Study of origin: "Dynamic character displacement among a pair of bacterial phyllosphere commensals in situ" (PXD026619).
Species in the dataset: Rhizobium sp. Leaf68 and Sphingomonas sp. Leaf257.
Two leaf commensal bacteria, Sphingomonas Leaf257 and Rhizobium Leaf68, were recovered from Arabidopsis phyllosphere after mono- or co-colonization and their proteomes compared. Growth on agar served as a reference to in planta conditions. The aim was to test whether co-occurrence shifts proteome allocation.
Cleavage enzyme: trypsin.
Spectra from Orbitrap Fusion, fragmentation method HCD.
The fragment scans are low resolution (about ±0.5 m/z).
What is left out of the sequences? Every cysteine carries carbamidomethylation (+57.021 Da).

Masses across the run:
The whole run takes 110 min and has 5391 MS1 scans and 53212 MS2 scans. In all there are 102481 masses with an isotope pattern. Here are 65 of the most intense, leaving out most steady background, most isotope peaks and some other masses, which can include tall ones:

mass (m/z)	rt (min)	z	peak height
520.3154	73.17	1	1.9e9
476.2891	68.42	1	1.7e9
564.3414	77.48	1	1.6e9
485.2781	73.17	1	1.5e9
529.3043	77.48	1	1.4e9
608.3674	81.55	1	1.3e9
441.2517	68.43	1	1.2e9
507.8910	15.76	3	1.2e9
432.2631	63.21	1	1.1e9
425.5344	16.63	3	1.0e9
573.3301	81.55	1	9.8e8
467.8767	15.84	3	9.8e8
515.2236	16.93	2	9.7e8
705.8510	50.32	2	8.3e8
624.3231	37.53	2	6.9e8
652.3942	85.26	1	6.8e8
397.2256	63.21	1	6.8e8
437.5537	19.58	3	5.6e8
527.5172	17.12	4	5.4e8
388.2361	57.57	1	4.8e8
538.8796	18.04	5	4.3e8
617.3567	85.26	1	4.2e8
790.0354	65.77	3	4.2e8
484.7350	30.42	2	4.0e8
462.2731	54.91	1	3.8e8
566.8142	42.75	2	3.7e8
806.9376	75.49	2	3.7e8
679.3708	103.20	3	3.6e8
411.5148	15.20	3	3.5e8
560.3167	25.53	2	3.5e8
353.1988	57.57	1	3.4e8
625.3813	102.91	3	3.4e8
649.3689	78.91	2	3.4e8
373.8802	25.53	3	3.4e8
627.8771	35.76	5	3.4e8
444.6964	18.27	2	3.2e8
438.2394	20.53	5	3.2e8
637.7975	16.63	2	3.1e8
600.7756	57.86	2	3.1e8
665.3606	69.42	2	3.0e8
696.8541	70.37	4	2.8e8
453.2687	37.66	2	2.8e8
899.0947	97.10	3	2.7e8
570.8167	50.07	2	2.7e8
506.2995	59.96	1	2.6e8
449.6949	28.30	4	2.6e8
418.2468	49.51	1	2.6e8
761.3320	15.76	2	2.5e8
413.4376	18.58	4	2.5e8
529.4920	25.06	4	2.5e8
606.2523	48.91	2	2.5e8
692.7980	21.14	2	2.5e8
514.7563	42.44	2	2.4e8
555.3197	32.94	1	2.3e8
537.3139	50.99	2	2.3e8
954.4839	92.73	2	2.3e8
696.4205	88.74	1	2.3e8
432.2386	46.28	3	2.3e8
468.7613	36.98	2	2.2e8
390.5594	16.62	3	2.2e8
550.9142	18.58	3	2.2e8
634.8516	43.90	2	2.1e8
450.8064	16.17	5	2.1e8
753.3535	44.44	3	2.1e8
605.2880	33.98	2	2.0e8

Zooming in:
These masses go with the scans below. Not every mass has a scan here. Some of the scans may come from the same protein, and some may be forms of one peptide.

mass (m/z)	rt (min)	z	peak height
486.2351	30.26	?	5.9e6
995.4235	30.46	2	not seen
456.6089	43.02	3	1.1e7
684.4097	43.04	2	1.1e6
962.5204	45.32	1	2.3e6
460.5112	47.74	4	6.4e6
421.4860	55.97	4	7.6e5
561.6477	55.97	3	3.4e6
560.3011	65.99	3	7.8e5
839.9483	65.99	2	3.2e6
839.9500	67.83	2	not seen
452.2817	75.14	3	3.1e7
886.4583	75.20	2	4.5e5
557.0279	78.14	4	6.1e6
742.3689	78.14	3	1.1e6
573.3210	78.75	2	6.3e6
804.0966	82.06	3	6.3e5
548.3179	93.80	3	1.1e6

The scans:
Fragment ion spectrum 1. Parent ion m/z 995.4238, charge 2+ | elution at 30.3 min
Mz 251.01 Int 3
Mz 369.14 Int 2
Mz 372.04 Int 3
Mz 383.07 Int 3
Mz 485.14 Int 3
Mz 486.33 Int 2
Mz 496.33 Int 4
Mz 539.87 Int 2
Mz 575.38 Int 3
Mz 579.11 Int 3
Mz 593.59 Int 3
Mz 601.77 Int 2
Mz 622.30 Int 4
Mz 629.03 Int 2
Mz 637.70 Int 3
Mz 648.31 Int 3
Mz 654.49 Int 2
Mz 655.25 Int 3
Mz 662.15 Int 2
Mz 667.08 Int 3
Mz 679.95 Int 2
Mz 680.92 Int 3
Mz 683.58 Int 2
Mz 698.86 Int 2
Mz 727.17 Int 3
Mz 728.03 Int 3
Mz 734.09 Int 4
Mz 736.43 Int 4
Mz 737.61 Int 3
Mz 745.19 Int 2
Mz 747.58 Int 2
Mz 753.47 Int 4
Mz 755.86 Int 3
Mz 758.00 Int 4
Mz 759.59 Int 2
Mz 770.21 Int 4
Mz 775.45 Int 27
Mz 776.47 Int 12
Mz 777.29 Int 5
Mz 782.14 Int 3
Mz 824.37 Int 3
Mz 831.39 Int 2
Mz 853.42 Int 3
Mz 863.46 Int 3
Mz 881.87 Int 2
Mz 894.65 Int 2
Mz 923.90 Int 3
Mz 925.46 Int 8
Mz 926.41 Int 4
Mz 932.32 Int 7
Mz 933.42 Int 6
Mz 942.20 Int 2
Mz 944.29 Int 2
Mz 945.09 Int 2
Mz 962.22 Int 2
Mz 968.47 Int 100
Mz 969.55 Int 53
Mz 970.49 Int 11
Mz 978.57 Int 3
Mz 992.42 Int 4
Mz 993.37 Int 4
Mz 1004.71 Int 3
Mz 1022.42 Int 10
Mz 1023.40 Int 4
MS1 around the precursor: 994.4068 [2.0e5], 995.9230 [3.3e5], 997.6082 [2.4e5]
Assignments: no assignments
Matches: no reliable match

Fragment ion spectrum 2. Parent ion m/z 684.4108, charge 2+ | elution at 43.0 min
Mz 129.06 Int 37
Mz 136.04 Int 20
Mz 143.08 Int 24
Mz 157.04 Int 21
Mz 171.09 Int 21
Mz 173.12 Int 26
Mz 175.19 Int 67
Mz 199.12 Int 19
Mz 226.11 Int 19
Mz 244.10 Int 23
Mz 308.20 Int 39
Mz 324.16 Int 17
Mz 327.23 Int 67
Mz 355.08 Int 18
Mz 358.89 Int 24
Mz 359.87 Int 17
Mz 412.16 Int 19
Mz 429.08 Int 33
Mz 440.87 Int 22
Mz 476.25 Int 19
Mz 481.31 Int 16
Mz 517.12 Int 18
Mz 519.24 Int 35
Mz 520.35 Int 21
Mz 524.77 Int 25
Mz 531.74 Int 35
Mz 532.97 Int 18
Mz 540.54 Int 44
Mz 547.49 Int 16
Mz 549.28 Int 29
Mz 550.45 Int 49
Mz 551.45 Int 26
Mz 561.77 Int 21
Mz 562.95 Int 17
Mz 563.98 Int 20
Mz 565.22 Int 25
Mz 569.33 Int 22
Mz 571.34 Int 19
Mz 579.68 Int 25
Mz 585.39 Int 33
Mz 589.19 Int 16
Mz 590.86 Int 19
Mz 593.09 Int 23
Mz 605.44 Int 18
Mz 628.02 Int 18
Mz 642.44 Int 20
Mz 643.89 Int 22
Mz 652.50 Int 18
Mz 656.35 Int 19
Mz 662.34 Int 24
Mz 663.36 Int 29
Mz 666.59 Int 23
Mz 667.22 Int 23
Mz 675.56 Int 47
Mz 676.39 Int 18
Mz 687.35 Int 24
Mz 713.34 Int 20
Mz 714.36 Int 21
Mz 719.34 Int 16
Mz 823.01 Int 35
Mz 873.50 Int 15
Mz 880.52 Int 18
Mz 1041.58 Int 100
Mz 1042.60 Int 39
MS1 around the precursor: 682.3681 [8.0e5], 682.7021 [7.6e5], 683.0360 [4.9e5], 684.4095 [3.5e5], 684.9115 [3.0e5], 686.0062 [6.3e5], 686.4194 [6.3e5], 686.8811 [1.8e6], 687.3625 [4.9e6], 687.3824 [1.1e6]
Assignments: y1 +R 175.19, y7 687.35, y11 1041.58, y13(2+) +GR 628.02, b2 +LG 171.09, b3 +R 327.23, b5 +PG 481.31, b10 880.52, y1-H2O 157.04, b6-H2O 550.45, b7-H2O 663.36, a2 143.08, parent-H2O(2+) 675.56, y11 iso1 1042.60
Matches:
1) LGRPGSIAGAVTIR [very strong]
From: Lipoprotein (HKX05_14895, A0A7Y7USE8, Sphingomonas sanguinis)

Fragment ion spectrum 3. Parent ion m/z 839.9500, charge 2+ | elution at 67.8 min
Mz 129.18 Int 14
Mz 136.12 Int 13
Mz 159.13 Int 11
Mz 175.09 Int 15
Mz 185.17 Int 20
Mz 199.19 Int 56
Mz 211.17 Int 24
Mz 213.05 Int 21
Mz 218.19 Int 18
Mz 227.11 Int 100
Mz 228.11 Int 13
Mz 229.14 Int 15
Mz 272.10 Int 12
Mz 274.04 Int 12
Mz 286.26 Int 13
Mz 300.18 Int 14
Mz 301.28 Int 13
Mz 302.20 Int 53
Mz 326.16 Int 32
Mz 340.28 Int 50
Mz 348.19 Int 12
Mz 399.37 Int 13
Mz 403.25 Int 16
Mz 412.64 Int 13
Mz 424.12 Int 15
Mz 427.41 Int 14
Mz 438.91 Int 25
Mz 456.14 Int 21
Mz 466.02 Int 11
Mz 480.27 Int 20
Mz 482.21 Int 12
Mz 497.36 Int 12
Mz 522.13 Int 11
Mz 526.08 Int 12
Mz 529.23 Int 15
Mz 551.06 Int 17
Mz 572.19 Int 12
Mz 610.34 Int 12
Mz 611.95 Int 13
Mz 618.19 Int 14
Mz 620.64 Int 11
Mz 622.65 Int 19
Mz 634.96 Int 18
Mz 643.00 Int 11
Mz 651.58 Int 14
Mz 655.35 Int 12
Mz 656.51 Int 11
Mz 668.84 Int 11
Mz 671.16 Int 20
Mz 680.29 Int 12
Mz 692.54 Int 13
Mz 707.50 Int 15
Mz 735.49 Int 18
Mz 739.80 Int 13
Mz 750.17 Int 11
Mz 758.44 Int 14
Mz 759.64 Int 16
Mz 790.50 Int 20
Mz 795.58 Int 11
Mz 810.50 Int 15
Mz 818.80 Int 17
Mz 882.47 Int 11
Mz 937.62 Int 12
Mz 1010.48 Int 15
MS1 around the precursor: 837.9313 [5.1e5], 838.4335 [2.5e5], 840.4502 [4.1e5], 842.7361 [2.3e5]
Assignments: y2 +AK 218.19, y4 +YV 480.27, y8 810.50, b2 +IL 227.11, b3 +I 340.28, y1-H2O 129.18, y3-NH3 300.18, a2 199.19, a6 655.35, Imm-Y 136.12
Matches:
1) ILIVEDDASTAAYVAK [very strong]
From: Response regulator transcription factor (N4G62_08520, A0ABU5LQ74, Sphingomonas sanguinis)

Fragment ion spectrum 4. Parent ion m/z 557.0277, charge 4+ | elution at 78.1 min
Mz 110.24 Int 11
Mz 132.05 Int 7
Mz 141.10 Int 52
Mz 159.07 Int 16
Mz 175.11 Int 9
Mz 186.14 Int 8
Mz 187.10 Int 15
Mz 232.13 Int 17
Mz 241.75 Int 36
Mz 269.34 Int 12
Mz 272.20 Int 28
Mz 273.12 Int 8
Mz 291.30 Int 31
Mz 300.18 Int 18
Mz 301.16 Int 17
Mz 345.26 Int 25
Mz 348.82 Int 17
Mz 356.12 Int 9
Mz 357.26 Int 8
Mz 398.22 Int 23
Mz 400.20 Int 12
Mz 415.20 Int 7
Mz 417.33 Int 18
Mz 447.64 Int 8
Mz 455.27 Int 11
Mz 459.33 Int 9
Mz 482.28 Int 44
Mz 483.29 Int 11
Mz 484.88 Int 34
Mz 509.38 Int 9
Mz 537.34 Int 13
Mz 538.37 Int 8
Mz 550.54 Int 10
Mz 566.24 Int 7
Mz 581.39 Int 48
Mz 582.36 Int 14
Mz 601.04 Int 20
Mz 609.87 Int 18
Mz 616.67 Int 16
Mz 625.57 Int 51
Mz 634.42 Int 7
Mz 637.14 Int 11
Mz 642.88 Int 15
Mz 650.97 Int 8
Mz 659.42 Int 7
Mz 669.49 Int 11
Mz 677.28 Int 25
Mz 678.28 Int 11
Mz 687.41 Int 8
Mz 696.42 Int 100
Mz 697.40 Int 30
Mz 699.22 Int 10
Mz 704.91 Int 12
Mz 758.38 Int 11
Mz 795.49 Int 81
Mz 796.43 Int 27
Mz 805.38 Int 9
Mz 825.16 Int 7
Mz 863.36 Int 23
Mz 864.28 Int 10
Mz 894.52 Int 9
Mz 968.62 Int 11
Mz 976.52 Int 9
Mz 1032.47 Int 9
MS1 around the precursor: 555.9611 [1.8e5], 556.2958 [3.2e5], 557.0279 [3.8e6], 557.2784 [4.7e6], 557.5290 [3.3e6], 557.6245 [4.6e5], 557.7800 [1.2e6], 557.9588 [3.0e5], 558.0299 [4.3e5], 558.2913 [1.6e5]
Assignments: y1 +R 175.11, y2 +G 232.13, y3 +I 345.26, y4 +H 482.28, y4(2+) 241.75, y5 +V 581.39, y5(2+) 291.30, y6 +D 696.42, y7 +V 795.49, y7(2+) 398.22, y8 +V 894.52, y8(2+) 447.64, y12(2+) 625.57, y15(2+) +HFD 825.16, b2 +IW 300.18, b7 976.52, b8(2+) +P 537.34, b9(2+) +G 566.24, a2 272.20, y6(2+) or b5-H2O(2+) 348.82, Imm-H 110.24, Imm-W 159.07, y4 iso1 483.29, y5 iso1 582.36, y6 iso1 697.40, y7 iso1 796.43
Matches:
1) IWNYHFDPGSNVVDVHIGR [very strong]
From: Response regulator transcription factor (N4G62_08520, A0ABU5LQ74, Sphingomonas sanguinis)

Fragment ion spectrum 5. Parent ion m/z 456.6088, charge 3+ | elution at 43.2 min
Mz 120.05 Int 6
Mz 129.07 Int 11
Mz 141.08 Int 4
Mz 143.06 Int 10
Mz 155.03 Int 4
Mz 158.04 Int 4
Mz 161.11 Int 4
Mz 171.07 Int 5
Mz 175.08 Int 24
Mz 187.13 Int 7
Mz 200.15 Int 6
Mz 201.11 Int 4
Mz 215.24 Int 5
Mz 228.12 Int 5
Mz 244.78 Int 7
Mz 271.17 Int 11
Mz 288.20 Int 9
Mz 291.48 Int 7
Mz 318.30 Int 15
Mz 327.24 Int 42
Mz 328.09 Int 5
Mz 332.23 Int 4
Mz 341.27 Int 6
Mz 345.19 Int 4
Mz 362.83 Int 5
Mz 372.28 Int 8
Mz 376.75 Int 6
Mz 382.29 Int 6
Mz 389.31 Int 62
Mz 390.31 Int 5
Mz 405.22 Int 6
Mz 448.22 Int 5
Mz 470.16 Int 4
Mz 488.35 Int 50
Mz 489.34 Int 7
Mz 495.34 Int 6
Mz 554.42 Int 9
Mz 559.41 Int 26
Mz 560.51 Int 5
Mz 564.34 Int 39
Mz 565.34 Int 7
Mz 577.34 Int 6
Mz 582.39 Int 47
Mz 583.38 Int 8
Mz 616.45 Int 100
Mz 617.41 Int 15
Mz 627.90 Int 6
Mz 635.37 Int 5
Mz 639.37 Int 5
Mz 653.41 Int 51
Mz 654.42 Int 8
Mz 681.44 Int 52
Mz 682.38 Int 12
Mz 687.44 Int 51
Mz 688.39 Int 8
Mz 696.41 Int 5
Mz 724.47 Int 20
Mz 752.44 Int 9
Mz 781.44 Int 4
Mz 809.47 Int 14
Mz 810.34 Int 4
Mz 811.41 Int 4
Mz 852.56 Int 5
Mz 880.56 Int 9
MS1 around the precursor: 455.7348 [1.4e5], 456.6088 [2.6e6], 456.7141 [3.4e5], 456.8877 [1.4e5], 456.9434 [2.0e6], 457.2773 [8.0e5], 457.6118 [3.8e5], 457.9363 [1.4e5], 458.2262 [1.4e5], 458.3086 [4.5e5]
The same neutral mass as scan 2, in a different charge state and at about the same time. The peaks in common include scan 2's b2, b3, b10, y1, y7 and y13(2+).
Assignments: y1 +R 175.08, y2 +I 288.20, y3 +T 389.31, y4 +V 488.35, y5 +A 559.41, y6 +G 616.45, y7 +A 687.44, y13(2+) 627.90, b2 +LG 171.07, b3 +R 327.24, b7 681.44, b7(2+) 341.27, b8 +A 752.44, b8(2+) 376.75, b9 +G 809.47, b9(2+) 405.22, b10 +A 880.56, y2-NH3 271.17, y3-NH3 372.28, a2 143.06, y3 iso1 390.31, y4 iso1 489.34, y5 iso1 560.51, y6 iso1 617.41, b7 iso1 682.38, y7 iso1 688.39, b9 iso1 810.34
Matches:
1) LGRPGSIAGAVTIR [very strong]
From: Lipoprotein (HKX05_14895, A0A7Y7USE8, Sphingomonas sanguinis)

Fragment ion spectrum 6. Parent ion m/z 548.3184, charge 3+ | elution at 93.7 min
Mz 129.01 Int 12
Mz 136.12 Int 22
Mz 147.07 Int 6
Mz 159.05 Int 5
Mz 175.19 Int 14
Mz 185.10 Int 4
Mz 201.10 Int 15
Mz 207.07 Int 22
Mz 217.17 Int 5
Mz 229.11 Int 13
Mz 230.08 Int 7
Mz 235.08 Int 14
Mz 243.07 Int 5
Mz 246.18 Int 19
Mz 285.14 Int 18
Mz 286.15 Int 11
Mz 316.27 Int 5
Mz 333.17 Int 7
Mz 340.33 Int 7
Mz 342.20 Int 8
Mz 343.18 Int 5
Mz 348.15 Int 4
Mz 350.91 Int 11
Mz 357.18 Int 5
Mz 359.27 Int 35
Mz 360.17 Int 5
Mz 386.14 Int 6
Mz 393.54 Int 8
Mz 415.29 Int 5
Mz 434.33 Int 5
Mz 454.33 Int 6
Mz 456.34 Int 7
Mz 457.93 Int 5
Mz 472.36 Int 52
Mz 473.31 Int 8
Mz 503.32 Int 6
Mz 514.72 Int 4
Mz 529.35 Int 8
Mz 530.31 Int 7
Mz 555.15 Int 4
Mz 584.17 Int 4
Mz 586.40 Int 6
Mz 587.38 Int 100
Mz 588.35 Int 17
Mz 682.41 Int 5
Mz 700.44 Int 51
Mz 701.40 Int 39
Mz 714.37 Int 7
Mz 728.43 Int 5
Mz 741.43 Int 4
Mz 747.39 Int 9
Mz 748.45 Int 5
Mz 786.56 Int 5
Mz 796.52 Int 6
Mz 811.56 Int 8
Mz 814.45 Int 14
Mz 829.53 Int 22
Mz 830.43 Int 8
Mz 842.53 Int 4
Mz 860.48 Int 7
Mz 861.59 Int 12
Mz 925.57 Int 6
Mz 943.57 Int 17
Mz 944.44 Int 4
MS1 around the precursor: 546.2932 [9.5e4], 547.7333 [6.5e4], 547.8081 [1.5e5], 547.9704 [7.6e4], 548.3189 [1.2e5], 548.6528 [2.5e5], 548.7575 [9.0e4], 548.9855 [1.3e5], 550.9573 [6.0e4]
Assignments: y1 +R 175.19, y2 +A 246.18, y3 +L 359.27, y4 +L 472.36, y5 +D 587.38, y6 +I 700.44, y6(2+) 350.91, y7 +E 829.53, y7(2+) 415.29, b6 586.40, b8 +DL 814.45, b9 +E 943.57, y2-NH3 229.11, y4-H2O 454.33, y6-H2O 682.41, b8-H2O 796.52, y3-NH3 or b7-H2O(2+) 342.20, b5 or y9(2+) 529.35, y3 iso1 360.17, y4 iso1 473.31, y5 iso1 588.35, y7 iso1 830.43, b9 iso1 944.44
Matches:
1) TKLSVGDLEIDLLAR [very strong]
From: Response regulator transcription factor (N4G62_08520, A0ABU5LQ74, Sphingomonas sanguinis)

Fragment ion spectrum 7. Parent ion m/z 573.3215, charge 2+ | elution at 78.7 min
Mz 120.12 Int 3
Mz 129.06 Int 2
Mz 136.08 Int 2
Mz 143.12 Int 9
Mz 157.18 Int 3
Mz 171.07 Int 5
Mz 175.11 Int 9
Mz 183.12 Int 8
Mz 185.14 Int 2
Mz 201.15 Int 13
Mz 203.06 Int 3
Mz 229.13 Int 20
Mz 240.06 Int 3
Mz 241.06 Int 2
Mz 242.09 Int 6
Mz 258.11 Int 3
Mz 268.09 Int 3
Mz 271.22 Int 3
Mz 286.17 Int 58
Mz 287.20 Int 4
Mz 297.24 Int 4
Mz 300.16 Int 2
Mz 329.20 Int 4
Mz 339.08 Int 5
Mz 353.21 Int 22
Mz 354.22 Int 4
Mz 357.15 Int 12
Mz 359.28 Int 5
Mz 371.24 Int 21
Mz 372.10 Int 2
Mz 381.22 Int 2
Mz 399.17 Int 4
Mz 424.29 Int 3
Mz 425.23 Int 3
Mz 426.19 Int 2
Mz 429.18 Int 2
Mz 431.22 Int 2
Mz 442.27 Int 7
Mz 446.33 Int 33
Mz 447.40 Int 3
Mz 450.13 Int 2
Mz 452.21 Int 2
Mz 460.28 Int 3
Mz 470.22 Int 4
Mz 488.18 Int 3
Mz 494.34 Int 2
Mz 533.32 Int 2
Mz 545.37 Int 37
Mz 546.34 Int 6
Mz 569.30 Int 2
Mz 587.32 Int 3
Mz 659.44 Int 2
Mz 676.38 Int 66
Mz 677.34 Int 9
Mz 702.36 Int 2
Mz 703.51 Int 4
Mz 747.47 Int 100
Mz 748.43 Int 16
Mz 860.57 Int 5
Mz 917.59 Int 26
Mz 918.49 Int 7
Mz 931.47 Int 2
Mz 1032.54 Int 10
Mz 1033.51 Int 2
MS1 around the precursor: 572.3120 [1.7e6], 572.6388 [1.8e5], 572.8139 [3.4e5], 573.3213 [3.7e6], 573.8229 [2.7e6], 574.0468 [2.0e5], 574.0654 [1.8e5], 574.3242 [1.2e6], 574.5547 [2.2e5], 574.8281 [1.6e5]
Assignments: y1 +R 175.11, y3 +AI 359.28, y4 +S 446.33, y5 +V 545.37, y6 +M 676.38, y7 +A 747.47, y8 +L 860.57, y9 +G 917.59, y10 +D 1032.54, b2 +LD 229.13, b3 +G 286.17, b4 +L 399.17, b5 +A 470.22, y1-H2O 157.18, y2-NH3 271.22, y4-NH3 429.18, b3-H2O 268.09, b4-H2O 381.22, b5-H2O 452.21, a2 201.15, a3 258.11, a4 371.24, a5 442.27, y4 iso1 447.40, y5 iso1 546.34, y6 iso1 677.34, y7 iso1 748.43, y9 iso1 918.49, y10 iso1 1033.51
Matches:
1) LDGLAMVSAIR [very strong]
From: Response regulator transcription factor (N4G62_08520, A0ABU5LQ74, Sphingomonas sanguinis)

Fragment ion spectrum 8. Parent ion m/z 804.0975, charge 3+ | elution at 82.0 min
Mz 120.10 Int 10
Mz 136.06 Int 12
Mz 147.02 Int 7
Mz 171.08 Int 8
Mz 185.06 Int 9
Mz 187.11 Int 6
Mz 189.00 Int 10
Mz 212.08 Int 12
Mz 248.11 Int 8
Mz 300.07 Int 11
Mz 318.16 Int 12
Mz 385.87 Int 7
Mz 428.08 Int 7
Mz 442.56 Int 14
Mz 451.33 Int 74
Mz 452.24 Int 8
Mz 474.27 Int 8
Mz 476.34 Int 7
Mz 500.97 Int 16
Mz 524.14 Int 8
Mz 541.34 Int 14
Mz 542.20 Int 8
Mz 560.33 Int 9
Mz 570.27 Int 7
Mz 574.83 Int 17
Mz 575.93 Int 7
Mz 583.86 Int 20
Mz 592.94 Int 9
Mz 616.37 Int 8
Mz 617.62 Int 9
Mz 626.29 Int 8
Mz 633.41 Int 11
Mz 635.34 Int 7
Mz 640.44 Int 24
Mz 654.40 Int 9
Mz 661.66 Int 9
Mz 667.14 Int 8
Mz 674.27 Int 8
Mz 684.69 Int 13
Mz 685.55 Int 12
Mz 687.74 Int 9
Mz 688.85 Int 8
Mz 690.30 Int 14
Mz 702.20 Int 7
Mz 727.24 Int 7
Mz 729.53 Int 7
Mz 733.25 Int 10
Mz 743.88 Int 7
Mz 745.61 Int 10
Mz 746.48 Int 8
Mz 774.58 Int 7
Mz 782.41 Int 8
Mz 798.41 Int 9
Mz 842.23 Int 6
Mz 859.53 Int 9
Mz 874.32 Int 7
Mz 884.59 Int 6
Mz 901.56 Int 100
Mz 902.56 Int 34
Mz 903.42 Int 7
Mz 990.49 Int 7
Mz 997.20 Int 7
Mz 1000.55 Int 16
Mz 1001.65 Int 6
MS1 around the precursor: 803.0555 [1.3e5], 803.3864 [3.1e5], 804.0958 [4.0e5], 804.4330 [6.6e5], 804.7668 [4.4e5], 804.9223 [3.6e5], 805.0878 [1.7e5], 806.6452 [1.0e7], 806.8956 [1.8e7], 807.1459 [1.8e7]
Assignments: y1 +K 147.02, y2 +T 248.11, y4 +LI 474.27, y6 +SE 690.30, y8 +PN 901.56, y8(2+) 451.33, y9 +V 1000.55, y9(2+) 500.97, y18(2+) 990.49, b2 +ST 189.00, b3 +E 318.16, b5 +IE 560.33, b8 +LAD 859.53, b11(2+) +HST 592.94, b2-H2O 171.08, b3-H2O 300.07, b11-H2O(2+) 583.86, b12-H2O(2+) 640.44, parent-H2O(3+) 798.41, y8 iso1 902.56, y9 iso1 1001.65
Matches:
1) STEIELADHSTLIVPNSELITK [very strong]
From: DUF3772 domain-containing protein (N4G62_03925, A0ABU5LML3, Sphingomonas sanguinis)

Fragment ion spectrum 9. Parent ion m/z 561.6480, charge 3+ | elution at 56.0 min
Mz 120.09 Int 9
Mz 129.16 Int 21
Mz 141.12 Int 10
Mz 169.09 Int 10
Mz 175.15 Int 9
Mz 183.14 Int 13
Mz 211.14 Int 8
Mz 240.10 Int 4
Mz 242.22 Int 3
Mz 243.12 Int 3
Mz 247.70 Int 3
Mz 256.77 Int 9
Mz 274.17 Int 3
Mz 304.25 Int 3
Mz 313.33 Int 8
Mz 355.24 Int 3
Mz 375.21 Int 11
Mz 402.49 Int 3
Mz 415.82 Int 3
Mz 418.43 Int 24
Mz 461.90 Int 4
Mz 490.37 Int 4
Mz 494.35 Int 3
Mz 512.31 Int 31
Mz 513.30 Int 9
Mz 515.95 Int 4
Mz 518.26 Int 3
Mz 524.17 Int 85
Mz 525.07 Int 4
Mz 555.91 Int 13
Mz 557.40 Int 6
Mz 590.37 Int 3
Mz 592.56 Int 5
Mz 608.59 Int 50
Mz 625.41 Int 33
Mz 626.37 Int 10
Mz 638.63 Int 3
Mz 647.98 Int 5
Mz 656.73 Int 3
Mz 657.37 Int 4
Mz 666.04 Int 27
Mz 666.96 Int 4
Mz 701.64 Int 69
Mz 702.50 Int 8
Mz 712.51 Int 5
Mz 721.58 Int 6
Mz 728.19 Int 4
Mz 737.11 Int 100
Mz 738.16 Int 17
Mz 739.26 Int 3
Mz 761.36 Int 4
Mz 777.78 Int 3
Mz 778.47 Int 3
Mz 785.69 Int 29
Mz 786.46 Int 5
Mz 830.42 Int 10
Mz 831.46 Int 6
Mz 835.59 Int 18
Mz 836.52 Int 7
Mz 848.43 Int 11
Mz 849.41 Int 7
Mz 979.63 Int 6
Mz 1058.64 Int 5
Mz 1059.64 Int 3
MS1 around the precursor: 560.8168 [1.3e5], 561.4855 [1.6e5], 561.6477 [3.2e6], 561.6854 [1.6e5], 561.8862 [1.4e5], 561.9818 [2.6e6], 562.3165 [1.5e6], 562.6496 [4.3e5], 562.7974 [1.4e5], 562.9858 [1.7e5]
Assignments: y1 +R 175.15, y2 +V 274.17, y3 +T 375.21, y4 +H 512.31, y4(2+) 256.77, y5 +L 625.41, y5(2+) 313.33, y7 +PI 835.59, y7(2+) 418.43, y8(2+) +S 461.90, y9 +G 979.63, y9(2+) 490.37, y11(2+) +GF 592.56, b2 +KL 242.22, b5 +EEG 557.40, b7 +FG 761.36, b8 +S 848.43, b10 +PI 1058.64, y4-H2O 494.35, b8-H2O 830.42, parent-H2O(3+) 555.91, Imm-F 120.09, y4 iso1 513.30, y5 iso1 626.37, b8-H2O iso1 831.46, y7 iso1 836.52, b8 iso1 849.41, b10 iso1 1059.64
Matches:
1) KLEEGFGSPILHTVR [very strong]
From: Response regulator transcription factor (N4G62_08520, A0ABU5LQ74, Sphingomonas sanguinis)

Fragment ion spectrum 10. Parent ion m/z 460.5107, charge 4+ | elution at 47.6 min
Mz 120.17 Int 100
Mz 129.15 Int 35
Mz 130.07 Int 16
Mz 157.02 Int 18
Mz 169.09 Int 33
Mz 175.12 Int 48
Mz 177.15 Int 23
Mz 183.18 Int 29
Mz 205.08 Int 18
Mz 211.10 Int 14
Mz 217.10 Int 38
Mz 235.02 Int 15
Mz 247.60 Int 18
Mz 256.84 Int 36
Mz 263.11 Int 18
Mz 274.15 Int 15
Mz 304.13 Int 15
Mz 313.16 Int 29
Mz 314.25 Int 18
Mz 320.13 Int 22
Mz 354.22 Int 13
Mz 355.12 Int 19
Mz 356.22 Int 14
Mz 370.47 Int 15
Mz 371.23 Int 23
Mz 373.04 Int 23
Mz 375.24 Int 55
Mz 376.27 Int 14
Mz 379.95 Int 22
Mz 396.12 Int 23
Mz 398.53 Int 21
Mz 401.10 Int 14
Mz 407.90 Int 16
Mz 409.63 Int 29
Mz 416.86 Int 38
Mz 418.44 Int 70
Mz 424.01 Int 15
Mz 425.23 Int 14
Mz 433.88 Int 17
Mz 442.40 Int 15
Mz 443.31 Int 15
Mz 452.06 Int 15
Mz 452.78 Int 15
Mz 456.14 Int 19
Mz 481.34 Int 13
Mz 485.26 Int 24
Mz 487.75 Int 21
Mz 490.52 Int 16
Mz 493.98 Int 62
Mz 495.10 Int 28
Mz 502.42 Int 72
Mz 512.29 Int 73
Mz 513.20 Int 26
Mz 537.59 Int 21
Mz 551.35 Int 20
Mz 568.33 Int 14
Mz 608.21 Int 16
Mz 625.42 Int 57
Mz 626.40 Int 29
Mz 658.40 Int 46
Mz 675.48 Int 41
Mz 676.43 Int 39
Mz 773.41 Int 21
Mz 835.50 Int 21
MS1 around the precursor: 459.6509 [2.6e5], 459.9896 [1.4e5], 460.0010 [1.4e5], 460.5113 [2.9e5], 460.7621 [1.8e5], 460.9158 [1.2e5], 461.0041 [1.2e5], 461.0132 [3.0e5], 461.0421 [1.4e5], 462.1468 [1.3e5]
Relative to scan 9, this peptide measures about 156.09 Da heavier. Shared peaks include that scan's y2, y3, y4, y4(2+), y5, y7, y7(2+) and y9(2+).
Assignments: y1 +R 175.12, y2 +V 274.15, y3 +T 375.24, y4 +H 512.29, y4(2+) 256.84, y5 +L 625.42, y7 +PI 835.50, y7(2+) 418.44, y9(2+) +GS 490.52, b10(2+) 551.35, b9-H2O(2+) 493.98, a1 129.15, parent-H2O(4+) 456.14, Imm-F 120.17, y3 iso1 376.27, y4 iso1 513.20, y5 iso1 626.40
Matches:
1) RKLEEGFGSPILHTVR [very strong]
From: Response regulator transcription factor (N4G62_08520, A0ABU5LQ74, Sphingomonas sanguinis)

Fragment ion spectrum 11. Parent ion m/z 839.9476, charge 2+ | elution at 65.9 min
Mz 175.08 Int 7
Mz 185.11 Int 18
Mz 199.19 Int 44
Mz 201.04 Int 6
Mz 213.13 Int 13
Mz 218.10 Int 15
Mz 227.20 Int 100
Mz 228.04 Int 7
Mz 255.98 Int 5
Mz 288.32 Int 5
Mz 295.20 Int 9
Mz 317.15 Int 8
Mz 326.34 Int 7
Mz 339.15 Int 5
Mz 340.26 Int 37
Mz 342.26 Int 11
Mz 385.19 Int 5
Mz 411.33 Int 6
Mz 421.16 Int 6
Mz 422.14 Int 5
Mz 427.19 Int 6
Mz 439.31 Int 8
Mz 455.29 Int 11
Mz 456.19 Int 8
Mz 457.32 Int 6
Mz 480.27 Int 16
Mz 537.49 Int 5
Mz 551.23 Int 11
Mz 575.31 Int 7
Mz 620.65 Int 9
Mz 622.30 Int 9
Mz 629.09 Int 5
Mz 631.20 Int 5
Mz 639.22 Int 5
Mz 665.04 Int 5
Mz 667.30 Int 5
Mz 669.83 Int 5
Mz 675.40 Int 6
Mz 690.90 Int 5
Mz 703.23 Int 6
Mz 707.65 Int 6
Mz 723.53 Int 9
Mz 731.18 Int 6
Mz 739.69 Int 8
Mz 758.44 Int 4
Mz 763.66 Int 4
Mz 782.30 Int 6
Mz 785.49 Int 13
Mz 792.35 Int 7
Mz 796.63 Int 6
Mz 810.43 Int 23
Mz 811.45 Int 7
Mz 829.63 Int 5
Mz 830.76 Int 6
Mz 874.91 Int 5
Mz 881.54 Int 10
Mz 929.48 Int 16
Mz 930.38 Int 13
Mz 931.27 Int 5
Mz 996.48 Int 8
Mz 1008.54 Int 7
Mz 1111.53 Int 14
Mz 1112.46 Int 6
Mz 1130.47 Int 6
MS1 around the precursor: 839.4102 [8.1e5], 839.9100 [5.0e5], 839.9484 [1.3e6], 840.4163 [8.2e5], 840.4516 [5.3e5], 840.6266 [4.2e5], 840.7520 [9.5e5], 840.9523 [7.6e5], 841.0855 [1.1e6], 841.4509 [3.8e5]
Same precursor as scan 3, but 2 min earlier. The peaks in common include that scan's b2, b3, y2, y4 and y8.
Assignments: y2 +AK 218.10, y3 +V 317.15, y4 +Y 480.27, y5 +A 551.23, y6 +A 622.30, y7 +T 723.53, y8 +S 810.43, y9 +A 881.54, y10 +D 996.48, y11 +D 1111.53, y12(2+) +E 620.65, b2 +IL 227.20, b3 +I 340.26, b4 +V 439.31, y2-NH3 201.04, y8-H2O 792.35, a2 199.19, a4 411.33, y8 iso1 811.45, y11 iso1 1112.46
Matches:
1) ILIVEDDASTAAYVAK [very strong]
From: Response regulator transcription factor (N4G62_08520, A0ABU5LQ74, Sphingomonas sanguinis)

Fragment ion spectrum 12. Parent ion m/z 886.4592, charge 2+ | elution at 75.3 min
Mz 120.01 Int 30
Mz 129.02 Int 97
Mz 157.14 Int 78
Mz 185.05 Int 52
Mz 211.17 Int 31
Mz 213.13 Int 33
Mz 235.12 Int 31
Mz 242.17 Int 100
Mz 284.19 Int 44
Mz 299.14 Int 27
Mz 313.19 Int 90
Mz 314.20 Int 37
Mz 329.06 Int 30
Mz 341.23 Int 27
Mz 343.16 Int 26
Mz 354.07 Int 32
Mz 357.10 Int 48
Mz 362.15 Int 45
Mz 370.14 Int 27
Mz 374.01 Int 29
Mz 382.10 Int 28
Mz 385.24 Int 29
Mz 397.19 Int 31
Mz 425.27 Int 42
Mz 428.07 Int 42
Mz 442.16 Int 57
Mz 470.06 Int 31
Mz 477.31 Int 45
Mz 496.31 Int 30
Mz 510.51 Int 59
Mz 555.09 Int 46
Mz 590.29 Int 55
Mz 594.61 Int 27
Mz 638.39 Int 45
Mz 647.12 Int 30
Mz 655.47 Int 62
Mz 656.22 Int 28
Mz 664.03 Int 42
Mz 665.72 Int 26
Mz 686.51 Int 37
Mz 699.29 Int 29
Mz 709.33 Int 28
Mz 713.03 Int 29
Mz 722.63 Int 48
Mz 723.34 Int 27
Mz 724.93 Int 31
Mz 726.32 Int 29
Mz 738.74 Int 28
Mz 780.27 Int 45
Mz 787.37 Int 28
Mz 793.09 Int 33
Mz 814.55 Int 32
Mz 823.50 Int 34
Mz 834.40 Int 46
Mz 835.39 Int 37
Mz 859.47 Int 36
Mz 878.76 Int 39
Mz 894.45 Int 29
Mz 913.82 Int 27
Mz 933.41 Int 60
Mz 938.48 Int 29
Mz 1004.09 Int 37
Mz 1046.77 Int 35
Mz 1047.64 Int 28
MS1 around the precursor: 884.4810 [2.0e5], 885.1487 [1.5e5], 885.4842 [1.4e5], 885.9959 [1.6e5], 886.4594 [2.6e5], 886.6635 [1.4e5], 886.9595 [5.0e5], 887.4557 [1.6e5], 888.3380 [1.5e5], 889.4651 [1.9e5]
Assignments: y3 +QSK 362.15, y4 +D 477.31, y5 +I 590.29, y7 +DE 834.40, y8 +V 933.41, b2 +LA 185.05, b3 +G 242.17, b4 +V 341.23, b8 726.32, b10 +LV 938.48, b8-NH3 709.33, a2 157.14
Matches:
1) LAGVEAGQLVDEIDQSK [very strong]
From: DUF3772 domain-containing protein (N4G62_03925, A0ABU5LML3, Sphingomonas sanguinis)

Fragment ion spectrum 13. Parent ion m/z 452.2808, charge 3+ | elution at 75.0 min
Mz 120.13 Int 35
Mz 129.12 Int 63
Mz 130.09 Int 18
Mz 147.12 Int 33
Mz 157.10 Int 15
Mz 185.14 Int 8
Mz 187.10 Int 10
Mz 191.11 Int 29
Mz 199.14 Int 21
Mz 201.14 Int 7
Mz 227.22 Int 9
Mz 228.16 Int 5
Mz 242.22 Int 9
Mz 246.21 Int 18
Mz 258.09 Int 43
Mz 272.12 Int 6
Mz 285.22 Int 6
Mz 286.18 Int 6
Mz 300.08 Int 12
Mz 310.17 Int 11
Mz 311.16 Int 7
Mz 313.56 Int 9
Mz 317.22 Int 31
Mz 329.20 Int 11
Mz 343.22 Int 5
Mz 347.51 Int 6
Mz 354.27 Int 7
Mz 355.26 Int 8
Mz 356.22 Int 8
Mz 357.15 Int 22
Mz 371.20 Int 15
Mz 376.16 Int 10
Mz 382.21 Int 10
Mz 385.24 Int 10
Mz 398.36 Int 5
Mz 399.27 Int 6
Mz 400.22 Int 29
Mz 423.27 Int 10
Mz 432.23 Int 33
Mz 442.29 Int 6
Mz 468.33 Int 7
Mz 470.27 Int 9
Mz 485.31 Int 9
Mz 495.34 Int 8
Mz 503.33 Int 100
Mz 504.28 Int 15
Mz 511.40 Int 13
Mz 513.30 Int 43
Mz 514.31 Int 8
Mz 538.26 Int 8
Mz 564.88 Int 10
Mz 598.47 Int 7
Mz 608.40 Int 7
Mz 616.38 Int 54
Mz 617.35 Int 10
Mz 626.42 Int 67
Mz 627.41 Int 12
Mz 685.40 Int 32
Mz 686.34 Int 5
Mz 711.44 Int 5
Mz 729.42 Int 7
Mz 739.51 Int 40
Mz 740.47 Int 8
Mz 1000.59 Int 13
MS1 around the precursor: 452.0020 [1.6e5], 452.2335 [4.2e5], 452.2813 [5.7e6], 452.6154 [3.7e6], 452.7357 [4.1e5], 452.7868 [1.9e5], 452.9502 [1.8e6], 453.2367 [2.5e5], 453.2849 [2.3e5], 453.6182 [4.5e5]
Assignments: no assignments
Matches: no peptide assigned

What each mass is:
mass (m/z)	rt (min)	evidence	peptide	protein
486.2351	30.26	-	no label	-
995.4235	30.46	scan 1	no label	-
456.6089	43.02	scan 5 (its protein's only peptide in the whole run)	LGRPGSIAGAVTIR	Lipoprotein (A0A7Y7USE8) (rests on one peptide)
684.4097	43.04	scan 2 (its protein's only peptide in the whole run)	LGRPGSIAGAVTIR	Lipoprotein (A0A7Y7USE8) (rests on one peptide)
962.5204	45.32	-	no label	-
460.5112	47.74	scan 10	RKLEEGFGSPILHTVR	Response regulator transcription factor (A0ABU5LQ74)
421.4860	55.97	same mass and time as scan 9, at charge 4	KLEEGFGSPILHTVR	Response regulator transcription factor (A0ABU5LQ74)
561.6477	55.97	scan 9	KLEEGFGSPILHTVR	Response regulator transcription factor (A0ABU5LQ74)
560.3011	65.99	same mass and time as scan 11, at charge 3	ILIVEDDASTAAYVAK	Response regulator transcription factor (A0ABU5LQ74)
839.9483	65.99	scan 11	ILIVEDDASTAAYVAK	Response regulator transcription factor (A0ABU5LQ74)
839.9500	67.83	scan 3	ILIVEDDASTAAYVAK	Response regulator transcription factor (A0ABU5LQ74)
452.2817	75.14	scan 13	no label	-
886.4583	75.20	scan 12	LAGVEAGQLVDEIDQSK	DUF3772 domain-containing protein (A0ABU5LML3)
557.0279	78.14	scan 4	IWNYHFDPGSNVVDVHIGR	Response regulator transcription factor (A0ABU5LQ74)
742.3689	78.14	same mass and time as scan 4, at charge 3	IWNYHFDPGSNVVDVHIGR	Response regulator transcription factor (A0ABU5LQ74)
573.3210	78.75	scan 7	LDGLAMVSAIR	Response regulator transcription factor (A0ABU5LQ74)
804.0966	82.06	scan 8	STEIELADHSTLIVPNSELITK	DUF3772 domain-containing protein (A0ABU5LML3)
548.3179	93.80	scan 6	TKLSVGDLEIDLLAR	Response regulator transcription factor (A0ABU5LQ74)

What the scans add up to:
- Scans 3, 4, 6, 7, 9, 10 and 11: 6 peptides of Response regulator transcription factor (N4G62_08520, A0ABU5LQ74, Sphingomonas sanguinis). These scans cover residues 5-20, 59-69, 131-145, 184-202 and 205-220 of its 230 residues.
- Scans 8 and 12: 2 peptides of DUF3772 domain-containing protein (N4G62_03925, A0ABU5LML3, Sphingomonas sanguinis). These scans cover residues 120-136 and 648-669 of its 798 residues.